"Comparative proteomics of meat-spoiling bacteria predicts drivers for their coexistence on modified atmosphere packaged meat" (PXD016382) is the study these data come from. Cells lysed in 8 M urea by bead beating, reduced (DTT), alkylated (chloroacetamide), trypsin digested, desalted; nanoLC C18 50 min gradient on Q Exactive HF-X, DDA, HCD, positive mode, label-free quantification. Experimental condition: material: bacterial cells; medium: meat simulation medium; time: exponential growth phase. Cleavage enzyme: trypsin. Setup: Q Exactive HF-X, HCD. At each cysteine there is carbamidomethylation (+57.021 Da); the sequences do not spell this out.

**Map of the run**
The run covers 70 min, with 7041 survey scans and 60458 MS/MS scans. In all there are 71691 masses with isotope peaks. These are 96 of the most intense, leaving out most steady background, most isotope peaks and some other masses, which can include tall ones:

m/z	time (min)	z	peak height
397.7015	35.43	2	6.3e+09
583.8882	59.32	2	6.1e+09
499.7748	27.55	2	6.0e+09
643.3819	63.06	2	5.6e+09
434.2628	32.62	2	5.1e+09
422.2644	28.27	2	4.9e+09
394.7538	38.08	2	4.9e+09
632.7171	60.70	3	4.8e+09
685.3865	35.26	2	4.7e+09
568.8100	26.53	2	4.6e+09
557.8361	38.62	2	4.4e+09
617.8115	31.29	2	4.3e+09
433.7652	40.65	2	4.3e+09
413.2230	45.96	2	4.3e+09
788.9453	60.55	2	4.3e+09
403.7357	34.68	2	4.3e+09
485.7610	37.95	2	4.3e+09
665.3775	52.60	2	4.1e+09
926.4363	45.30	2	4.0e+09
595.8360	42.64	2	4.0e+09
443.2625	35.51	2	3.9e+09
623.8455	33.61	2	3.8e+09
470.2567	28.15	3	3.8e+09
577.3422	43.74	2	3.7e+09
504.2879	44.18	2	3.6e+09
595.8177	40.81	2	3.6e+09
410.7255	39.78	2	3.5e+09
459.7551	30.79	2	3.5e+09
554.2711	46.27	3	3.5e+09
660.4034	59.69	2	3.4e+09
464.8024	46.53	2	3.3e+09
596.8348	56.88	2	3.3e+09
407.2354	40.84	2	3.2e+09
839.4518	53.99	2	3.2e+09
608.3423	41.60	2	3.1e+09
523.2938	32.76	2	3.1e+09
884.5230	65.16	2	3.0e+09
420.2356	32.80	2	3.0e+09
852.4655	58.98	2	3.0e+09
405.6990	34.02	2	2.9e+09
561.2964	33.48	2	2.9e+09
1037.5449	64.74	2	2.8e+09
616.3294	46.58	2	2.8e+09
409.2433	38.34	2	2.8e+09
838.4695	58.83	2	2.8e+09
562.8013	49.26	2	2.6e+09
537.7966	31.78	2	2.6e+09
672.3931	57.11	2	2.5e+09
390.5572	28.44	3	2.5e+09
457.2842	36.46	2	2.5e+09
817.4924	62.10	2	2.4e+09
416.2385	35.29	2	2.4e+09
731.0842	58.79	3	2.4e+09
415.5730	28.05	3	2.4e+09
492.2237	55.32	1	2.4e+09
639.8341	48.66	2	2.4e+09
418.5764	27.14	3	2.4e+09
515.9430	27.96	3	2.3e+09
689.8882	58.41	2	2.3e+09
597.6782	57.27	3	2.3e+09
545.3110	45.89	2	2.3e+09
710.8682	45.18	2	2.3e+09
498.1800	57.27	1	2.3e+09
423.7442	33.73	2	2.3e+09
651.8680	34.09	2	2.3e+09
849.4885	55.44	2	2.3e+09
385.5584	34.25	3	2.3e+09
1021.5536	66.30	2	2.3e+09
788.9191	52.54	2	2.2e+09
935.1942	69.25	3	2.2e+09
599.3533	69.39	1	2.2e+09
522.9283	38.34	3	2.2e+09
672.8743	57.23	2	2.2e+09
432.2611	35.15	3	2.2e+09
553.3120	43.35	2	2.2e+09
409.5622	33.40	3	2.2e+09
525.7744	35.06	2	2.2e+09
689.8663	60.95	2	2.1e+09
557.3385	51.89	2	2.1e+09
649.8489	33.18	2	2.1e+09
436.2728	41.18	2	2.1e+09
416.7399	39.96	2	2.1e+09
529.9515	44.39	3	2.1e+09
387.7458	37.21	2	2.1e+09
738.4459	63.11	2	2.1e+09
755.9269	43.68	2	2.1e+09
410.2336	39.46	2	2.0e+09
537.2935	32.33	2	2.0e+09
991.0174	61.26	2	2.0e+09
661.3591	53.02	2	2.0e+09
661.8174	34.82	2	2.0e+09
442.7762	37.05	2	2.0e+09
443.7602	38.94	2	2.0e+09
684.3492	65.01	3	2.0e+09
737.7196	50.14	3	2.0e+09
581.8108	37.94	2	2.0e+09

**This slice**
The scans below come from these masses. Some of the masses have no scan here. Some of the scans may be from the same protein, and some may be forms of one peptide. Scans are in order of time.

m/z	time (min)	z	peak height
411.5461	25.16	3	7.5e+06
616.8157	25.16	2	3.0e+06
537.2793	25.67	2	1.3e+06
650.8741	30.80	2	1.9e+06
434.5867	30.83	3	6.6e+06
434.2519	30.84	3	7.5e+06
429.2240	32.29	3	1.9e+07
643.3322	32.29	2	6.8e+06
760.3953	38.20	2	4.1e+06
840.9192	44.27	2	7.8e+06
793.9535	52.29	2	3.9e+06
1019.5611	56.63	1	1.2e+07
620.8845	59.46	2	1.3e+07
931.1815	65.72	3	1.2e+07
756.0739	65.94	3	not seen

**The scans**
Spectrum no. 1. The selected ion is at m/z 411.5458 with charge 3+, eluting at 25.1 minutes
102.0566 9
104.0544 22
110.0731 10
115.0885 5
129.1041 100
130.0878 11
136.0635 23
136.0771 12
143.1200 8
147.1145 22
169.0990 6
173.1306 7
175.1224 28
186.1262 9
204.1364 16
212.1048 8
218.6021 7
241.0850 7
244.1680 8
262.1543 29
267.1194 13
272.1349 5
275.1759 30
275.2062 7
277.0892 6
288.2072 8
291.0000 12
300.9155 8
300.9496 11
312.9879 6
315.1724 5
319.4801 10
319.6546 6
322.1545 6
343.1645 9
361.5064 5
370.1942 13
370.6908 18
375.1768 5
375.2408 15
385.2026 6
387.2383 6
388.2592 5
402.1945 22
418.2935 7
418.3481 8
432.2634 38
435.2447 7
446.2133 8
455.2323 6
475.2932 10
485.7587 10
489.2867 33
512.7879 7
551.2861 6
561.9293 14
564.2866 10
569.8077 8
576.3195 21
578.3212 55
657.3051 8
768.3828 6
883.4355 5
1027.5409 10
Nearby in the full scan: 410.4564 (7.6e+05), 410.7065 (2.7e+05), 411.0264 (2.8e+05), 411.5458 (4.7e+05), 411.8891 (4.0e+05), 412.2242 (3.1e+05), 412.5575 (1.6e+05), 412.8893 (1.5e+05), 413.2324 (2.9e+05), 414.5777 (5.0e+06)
Interpretation: MKDAPNSGGLSR
Est. probability: 99%
Peak annotations: 104.0544 (Imm-M); 175.1224 (y1); 262.1543 (y2); 272.1349 (b5^2); 315.1724 (internal-KDA); 375.1768 (b3); 375.2408 (y3); 385.2026 (y8-18^2); 432.2634 (y4); 446.2133 (b4); 489.2867 (y5); 551.2861 (y11^2); 576.3195 (y6); 657.3051 (b6)

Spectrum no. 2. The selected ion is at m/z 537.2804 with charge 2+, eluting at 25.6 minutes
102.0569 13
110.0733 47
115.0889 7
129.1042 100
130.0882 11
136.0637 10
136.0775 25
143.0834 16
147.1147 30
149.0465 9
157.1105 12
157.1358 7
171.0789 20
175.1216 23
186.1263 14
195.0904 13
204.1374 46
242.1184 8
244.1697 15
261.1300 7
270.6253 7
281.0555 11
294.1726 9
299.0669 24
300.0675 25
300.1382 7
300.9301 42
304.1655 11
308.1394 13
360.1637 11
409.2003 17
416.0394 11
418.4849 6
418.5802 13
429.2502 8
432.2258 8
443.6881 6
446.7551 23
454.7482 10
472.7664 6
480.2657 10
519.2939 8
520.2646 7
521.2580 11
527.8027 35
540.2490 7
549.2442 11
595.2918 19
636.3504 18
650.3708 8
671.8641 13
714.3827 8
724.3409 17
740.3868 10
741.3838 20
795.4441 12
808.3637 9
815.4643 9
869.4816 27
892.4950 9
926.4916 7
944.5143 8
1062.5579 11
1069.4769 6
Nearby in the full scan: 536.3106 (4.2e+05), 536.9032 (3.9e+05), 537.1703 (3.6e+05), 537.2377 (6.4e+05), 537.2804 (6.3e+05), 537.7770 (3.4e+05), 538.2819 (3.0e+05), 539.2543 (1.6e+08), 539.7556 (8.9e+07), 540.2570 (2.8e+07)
Interpretation: no peptide assigned

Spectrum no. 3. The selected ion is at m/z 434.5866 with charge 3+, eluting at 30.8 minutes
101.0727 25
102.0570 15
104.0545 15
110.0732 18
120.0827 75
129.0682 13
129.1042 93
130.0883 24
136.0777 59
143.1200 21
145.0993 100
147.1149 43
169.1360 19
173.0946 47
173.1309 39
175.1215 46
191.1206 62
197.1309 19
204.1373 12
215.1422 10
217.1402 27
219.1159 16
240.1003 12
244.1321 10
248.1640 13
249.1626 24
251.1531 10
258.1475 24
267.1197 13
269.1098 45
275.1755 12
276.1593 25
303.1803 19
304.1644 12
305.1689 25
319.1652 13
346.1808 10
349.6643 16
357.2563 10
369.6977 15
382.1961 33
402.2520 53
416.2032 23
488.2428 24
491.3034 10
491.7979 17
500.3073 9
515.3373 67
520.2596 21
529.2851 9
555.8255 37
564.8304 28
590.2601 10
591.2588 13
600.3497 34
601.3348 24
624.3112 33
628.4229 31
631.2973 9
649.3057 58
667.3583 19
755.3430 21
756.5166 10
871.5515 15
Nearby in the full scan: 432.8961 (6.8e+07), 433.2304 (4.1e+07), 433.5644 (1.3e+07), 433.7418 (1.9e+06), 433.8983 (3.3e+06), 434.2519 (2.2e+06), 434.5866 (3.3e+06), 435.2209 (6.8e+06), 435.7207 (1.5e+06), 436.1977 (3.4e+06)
Interpretation: TAEQDKIIVQR isolated at M+1
Est. probability: 99%
Peak annotations: 101.0727 (Imm-Q); 102.0570 (Imm-E); 145.0993 (a2); 173.0946 (b2); 175.1215 (y1); 303.1803 (y2); 402.2520 (y3); 491.3034 (y8-18^2); 491.7979 (y8-17^2); 500.3073 (y8^2); 515.3373 (y4); 555.8255 (y9-18^2); 564.8304 (y9^2); 600.3497 (y10^2); 628.4229 (y5); 756.5166 (y6); 871.5515 (y7)

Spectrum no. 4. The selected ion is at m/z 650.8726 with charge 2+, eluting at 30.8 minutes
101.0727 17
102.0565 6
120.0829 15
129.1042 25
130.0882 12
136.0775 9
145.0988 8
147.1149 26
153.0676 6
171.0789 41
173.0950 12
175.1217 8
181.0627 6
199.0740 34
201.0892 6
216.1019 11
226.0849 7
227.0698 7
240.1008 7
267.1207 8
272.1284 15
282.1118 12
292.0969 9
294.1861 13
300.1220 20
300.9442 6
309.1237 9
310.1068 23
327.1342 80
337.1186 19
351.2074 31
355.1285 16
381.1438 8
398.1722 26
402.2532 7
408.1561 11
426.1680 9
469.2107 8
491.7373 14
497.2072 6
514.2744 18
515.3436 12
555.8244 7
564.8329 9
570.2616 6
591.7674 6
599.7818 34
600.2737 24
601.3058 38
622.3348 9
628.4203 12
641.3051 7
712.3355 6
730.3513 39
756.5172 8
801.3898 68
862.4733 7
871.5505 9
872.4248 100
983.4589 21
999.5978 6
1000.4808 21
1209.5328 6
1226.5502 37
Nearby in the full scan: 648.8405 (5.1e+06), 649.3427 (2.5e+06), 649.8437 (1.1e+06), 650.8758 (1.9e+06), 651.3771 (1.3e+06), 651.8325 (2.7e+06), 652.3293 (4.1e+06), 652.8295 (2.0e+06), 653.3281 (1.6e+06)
Interpretation: TAEQDKIIVQR
Est. probability: 90%
Peak annotations: 101.0727 (Imm-Q); 102.0565 (Imm-E); 145.0988 (a2); 173.0950 (b2); 175.1217 (y1); 402.2532 (y3); 515.3436 (y4); 555.8244 (y9-18^2); 564.8329 (y9^2); 628.4203 (y5); 756.5172 (y6); 871.5505 (y7); 999.5978 (y8)

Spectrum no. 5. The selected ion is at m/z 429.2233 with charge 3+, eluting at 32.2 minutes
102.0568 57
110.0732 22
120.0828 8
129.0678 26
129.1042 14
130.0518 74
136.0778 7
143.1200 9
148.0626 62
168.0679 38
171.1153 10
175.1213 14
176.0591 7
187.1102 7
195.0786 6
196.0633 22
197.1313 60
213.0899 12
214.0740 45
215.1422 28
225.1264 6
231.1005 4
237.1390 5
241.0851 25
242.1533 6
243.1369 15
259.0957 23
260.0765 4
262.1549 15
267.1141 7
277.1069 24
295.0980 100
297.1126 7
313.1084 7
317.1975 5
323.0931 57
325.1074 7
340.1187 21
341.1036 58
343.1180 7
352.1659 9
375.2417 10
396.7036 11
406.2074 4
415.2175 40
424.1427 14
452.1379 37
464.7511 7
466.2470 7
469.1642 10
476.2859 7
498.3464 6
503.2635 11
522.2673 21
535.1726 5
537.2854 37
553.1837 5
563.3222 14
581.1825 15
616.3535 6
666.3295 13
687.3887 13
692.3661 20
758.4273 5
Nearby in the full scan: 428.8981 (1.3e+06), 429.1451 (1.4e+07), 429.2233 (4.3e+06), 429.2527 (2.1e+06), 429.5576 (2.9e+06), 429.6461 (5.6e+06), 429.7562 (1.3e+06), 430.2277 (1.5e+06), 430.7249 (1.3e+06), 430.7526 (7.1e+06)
Interpretation: EIDVHESTISR
Est. probability: 99%
Peak annotations: 102.0568 (a1); 110.0732 (Imm-H); 175.1213 (y1); 215.1422 (a2); 225.1264 (b2-18); 243.1369 (b2); 262.1549 (y2); 352.1659 (internal-DVH); 375.2417 (y3); 406.2074 (y7-18^2); 415.2175 (y7^2); 464.7511 (y8^2); 476.2859 (y4); 522.2673 (y9^2); 563.3222 (y5); 692.3661 (y6)

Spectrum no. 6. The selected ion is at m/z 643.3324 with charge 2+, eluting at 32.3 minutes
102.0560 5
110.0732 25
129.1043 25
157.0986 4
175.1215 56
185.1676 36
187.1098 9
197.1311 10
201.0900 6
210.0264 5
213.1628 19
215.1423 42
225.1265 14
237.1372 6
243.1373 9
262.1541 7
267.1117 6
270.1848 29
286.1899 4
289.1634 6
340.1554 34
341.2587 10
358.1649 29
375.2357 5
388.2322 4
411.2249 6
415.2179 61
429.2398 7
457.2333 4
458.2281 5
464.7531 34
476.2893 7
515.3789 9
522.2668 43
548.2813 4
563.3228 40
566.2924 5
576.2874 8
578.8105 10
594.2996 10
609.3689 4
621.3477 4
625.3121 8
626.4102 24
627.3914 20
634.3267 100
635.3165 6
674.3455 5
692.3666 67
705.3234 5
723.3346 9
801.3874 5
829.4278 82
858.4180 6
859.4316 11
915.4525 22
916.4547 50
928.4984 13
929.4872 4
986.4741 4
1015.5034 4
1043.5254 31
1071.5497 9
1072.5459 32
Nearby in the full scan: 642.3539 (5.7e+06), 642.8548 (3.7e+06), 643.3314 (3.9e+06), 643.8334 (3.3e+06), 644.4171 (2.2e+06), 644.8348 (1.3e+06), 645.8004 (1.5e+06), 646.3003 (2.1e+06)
The same neutral mass as scan 5, at another charge and at about the same time. Recurring here: that scan's y1, y2, y4, y5, y6, y7^2, y8^2 and y9^2.
Interpretation: EIDVHESTISR
Est. probability: 99%
Peak annotations: 102.0560 (a1); 110.0732 (Imm-H); 175.1215 (y1); 215.1423 (a2); 225.1265 (b2-18); 237.1372 (internal-VH); 243.1373 (b2); 262.1541 (y2); 267.1117 (internal-HE); 340.1554 (b3-18); 358.1649 (b3); 415.2179 (y7^2); 429.2398 (a4); 457.2333 (b4); 464.7531 (y8^2); 476.2893 (y4); 522.2668 (y9^2); 563.3228 (y5); 576.2874 (b5-18); 578.8105 (y10^2); 594.2996 (b5); 634.3267 (precursor-18^2); 692.3666 (y6); 705.3234 (b6-18); 723.3346 (b6); 829.4278 (y7); 928.4984 (y8); 1043.5254 (y9)

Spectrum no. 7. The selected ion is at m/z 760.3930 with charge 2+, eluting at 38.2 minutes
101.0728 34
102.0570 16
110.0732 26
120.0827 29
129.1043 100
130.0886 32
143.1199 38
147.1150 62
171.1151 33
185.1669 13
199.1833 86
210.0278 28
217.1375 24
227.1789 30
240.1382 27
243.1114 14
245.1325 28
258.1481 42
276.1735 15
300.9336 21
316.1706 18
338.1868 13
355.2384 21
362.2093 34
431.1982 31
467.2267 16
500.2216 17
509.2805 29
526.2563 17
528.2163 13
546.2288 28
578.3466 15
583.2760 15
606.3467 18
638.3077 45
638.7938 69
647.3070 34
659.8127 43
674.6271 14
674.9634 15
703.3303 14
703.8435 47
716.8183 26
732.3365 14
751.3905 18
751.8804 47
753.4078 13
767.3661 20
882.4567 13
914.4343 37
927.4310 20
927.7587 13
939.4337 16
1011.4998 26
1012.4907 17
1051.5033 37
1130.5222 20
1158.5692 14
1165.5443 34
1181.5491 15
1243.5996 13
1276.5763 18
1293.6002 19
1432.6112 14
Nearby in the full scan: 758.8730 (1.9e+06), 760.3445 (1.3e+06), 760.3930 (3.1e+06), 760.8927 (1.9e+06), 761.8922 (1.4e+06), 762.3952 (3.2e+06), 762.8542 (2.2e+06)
Interpretation: IIQNHFEEFSQK
Est. probability: 99%
Peak annotations: 101.0728 (Imm-Q); 102.0570 (Imm-E); 110.0732 (Imm-H); 120.0827 (Imm-F); 129.1043 (y1-18); 130.0886 (y1-17); 147.1150 (y1); 199.1833 (a2); 227.1789 (b2); 243.1114 (internal-QN); 258.1481 (y2-17); 355.2384 (b3); 362.2093 (y3); 509.2805 (y4); 526.2563 (y8^2); 578.3466 (a5); 583.2760 (y9^2); 606.3467 (b5); 638.3077 (y10-18^2); 638.7938 (y10-17^2); 647.3070 (y10^2); 703.8435 (y11^2); 751.3905 (precursor-18^2); 751.8804 (precursor-17^2); 753.4078 (b6); 767.3661 (y6); 882.4567 (b7); 914.4343 (y7); 1011.4998 (b8); 1051.5033 (y8); 1158.5692 (b9); 1165.5443 (y9); 1276.5763 (y10-17); 1293.6002 (y10)

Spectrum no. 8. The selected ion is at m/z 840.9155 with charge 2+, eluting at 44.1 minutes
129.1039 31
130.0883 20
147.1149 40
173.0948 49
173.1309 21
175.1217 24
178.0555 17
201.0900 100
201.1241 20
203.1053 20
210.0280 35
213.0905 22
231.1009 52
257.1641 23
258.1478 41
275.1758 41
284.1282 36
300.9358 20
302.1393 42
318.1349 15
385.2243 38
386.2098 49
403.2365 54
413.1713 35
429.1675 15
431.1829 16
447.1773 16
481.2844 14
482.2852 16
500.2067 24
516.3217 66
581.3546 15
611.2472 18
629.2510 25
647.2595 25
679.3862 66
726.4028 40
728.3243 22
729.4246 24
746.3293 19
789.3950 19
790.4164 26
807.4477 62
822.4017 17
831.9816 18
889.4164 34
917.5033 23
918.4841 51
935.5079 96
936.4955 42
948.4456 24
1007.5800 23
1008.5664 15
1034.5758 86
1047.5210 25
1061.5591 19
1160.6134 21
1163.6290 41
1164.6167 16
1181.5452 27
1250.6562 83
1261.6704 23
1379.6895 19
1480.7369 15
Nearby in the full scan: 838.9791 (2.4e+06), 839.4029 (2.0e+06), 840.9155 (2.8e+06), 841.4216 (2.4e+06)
Interpretation: AETESEVQQYLQQK
Est. probability: 90%
Peak annotations: 129.1039 (y1-18); 130.0883 (y1-17); 147.1149 (y1); 173.0948 (a2); 201.0900 (b2); 203.1053 (internal-ET-28); 213.0905 (internal-ET-18); 231.1009 (internal-ET); 257.1641 (y2-18); 258.1478 (y2-17); 275.1758 (y2); 284.1282 (b3-18); 302.1393 (b3); 318.1349 (internal-TES); 385.2243 (y3-18); 386.2098 (y3-17); 403.2365 (y3); 413.1713 (b4-18); 431.1829 (b4); 447.1773 (internal-ETES); 500.2067 (b5-18); 516.3217 (y4); 629.2510 (b6-18); 647.2595 (b6); 679.3862 (y5); 728.3243 (b7-18); 746.3293 (b7); 790.4164 (y6-17); 807.4477 (y6); 918.4841 (y7-17); 935.5079 (y7); 1034.5758 (y8); 1163.6290 (y9); 1250.6562 (y10); 1379.6895 (y11); 1480.7369 (y12)

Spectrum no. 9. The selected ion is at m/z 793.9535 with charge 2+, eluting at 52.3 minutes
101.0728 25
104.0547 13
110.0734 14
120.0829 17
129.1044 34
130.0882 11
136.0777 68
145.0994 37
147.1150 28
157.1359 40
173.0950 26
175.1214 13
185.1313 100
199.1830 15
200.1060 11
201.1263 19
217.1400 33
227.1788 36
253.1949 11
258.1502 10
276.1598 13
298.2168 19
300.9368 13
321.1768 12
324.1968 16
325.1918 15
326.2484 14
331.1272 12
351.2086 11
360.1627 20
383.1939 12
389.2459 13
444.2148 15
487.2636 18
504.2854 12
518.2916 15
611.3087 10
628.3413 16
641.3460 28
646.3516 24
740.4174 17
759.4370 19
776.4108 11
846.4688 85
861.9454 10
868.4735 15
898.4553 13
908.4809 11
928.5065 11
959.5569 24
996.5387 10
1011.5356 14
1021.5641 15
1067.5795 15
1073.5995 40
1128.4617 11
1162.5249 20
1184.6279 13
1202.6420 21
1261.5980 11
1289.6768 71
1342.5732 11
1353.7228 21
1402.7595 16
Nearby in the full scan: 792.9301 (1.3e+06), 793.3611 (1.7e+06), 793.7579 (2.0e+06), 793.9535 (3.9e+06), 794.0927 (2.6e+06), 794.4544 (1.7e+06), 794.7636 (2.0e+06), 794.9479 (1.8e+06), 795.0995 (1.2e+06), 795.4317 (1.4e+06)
Interpretation: IAISENISLQEIEK
Est. probability: 90%
Peak annotations: 101.0728 (Imm-Q); 129.1044 (y1-18); 130.0882 (y1-17); 147.1150 (y1); 157.1359 (a2); 185.1313 (b2); 201.1263 (internal-IS); 258.1502 (y2-18); 276.1598 (y2); 298.2168 (b3); 331.1272 (internal-SEN); 389.2459 (y3); 444.2148 (internal-ISEN); 518.2916 (y4); 611.3087 (b6-17); 628.3413 (b6); 646.3516 (y5); 759.4370 (y6); 846.4688 (y7); 959.5569 (y8); 1073.5995 (y9); 1184.6279 (y10-18); 1202.6420 (y10); 1289.6768 (y11); 1402.7595 (y12)

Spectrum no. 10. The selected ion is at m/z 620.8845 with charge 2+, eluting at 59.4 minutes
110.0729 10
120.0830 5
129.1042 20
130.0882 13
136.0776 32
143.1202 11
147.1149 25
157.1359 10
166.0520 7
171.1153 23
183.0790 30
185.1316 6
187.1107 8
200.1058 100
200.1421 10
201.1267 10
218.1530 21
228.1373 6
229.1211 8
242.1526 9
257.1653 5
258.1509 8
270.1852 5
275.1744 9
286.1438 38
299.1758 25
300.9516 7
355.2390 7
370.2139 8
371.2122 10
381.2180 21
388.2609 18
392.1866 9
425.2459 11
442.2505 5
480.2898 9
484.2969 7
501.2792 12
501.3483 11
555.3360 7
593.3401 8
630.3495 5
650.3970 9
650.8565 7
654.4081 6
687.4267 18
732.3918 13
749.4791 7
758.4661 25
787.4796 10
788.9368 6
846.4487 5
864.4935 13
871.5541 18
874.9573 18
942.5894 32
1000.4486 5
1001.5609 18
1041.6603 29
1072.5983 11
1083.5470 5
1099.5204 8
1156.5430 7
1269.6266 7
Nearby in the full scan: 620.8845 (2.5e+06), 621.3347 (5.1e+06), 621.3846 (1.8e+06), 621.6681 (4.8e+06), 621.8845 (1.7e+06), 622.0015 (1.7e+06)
Interpretation: AQVALAWLLQK
Est. probability: 99%
Peak annotations: 129.1042 (y1-18); 130.0882 (y1-17); 147.1149 (y1); 157.1359 (internal-AL-28); 183.0790 (b2-17); 185.1316 (internal-AL); 200.1058 (b2); 200.1421 (internal-QV-28); 228.1373 (internal-QV); 242.1526 (internal-LQ); 257.1653 (y2-18); 258.1509 (y2-17); 275.1744 (y2); 299.1758 (b3); 355.2390 (internal-LLQ); 370.2139 (b4); 371.2122 (internal-LAW); 388.2609 (y3); 442.2505 (internal-ALAW); 484.2969 (internal-LAWL); 501.3483 (y4); 687.4267 (y5); 758.4661 (y6); 871.5541 (y7); 942.5894 (y8); 1041.6603 (y9)
Likely co-fragmented peptide: IGDLYDLAHDVGIVYAK, charge 3, m/z 621.33; its peaks: 171.1153 (b2); 218.1530 (y2); 286.1438 (b3); 381.2180 (y3); 480.2898 (y4); 650.3970 (y6); 864.4935 (y8); 1001.5609 (y9); 1072.5983 (y10); 1269.6266 (b12)

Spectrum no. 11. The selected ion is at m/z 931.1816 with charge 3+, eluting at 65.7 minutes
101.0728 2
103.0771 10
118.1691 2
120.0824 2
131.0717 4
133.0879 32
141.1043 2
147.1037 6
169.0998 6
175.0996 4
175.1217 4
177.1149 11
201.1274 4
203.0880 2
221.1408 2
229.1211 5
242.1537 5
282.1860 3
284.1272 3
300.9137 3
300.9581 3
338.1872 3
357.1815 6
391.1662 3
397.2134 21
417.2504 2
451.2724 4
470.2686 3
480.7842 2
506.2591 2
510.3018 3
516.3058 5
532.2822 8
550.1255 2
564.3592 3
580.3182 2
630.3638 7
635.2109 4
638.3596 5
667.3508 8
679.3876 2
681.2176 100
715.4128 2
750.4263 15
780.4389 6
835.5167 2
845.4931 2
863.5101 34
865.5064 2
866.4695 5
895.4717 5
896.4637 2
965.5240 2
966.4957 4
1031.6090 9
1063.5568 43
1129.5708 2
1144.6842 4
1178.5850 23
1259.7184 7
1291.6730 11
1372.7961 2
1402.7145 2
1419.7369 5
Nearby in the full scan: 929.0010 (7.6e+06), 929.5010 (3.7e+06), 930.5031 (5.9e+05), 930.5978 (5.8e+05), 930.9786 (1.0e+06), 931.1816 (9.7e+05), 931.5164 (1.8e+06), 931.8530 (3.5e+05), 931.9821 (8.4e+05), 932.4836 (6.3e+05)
Interpretation: ISHLLDALPAIDLQLDPADISYLER
Est. probability: 99%
Peak annotations: 101.0728 (Imm-Q); 141.1043 (internal-PA-28); 169.0998 (internal-PA); 175.1217 (y1); 201.1274 (b2); 229.1211 (internal-LD); 242.1537 (internal-LQ); 282.1860 (internal-ALP); 284.1272 (internal-DPA); 338.1872 (b3); 357.1815 (internal-DLQ); 397.2134 (internal-DALP); 417.2504 (y3); 451.2724 (b4); 470.2686 (internal-IDLQ); 480.7842 (b9^2); 510.3018 (internal-PAIDL); 516.3058 (b10^2); 532.2822 (y9^2); 564.3592 (b5); 580.3182 (y4); 630.3638 (b12^2); 638.3596 (internal-PAIDLQ); 667.3508 (y5); 679.3876 (b6); 750.4263 (b7); 780.4389 (y6); 835.5167 (a8); 845.4931 (b8-18); 863.5101 (b8); 895.4717 (y7); 966.4957 (y8); 1031.6090 (b10); 1063.5568 (y9); 1144.6842 (b11); 1178.5850 (y10); 1259.7184 (b12); 1291.6730 (y11); 1372.7961 (b13); 1402.7145 (y12-17); 1419.7369 (y12)

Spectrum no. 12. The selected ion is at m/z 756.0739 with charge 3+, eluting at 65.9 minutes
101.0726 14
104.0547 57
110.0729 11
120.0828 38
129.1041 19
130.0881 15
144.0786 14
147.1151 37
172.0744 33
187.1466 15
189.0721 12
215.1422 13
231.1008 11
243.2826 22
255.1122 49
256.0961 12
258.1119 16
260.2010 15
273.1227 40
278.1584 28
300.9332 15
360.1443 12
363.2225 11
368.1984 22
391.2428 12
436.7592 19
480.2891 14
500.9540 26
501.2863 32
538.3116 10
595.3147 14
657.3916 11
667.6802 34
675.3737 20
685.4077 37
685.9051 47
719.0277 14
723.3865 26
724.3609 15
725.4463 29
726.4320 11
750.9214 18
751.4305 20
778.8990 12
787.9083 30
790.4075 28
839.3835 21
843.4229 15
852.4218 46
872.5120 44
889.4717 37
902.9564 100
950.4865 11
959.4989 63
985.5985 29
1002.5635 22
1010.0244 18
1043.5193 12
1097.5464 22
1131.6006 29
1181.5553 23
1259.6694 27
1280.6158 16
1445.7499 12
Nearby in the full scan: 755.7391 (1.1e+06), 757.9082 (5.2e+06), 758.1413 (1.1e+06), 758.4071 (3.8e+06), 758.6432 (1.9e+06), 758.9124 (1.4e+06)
Interpretation: LRDIVQFLVDNLDEN(deam)GYLK isolated at M+1
Est. probability: 85%
Peak annotations: 101.0726 (Imm-Q); 120.0828 (Imm-F); 129.1041 (y1-18); 130.0881 (y1-17); 147.1151 (y1); 260.2010 (y2); 363.2225 (b6^2); 368.1984 (b3-17); 436.7592 (b7^2); 480.2891 (y4); 595.3147 (y5); 724.3609 (y6); 725.4463 (b6); 839.3835 (y7); 872.5120 (b7); 985.5985 (b8); 1181.5553 (y10); 1280.6158 (y11)

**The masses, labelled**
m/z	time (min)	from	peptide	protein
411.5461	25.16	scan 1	MKDAPNSGGLSR	Aldo/keto reductase (A0A1D2KZR4)
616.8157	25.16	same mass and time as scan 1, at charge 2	MKDAPNSGGLSR	Aldo/keto reductase (A0A1D2KZR4)
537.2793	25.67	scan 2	not assigned	-
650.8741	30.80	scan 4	TAEQDKIIVQR	Aldo/keto reductase (A0A1D2KZR4)
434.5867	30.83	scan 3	TAEQDKIIVQR isolated at M+1	Aldo/keto reductase (A0A1D2KZR4)
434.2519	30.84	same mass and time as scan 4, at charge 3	TAEQDKIIVQR	Aldo/keto reductase (A0A1D2KZR4)
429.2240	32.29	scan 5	EIDVHESTISR	rpoN
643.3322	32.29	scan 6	EIDVHESTISR	rpoN
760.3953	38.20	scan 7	IIQNHFEEFSQK	rpoN
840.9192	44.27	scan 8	AETESEVQQYLQQK	rpoN
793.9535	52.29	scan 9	IAISENISLQEIEK	rpoN
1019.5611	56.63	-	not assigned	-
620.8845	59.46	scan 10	AQVALAWLLQK	Aldo/keto reductase (A0A1D2KZR4)
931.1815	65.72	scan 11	ISHLLDALPAIDLQLDPADISYLER	Aldo/keto reductase (A0A1D2KZR4)
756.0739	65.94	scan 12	LRDIVQFLVDNLDEN(deam)GYLK isolated at M+1	rpoN

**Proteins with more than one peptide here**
- Scans 1, 3, 4, 10 and 11: 4 peptides of Aldo/keto reductase (CNY62_11920, A0A1D2KZR4). These scans cover residues 93-104, 245-255, 268-278 and 291-315 of its 326 residues.
- Scans 5, 6, 7, 8, 9 and 12: 5 peptides of RNA polymerase sigma-54 factor (rpoN, A0A1D2LU76). These scans cover residues 109-127, 185-196, 201-214, 275-288 and 339-349 of its 439 residues.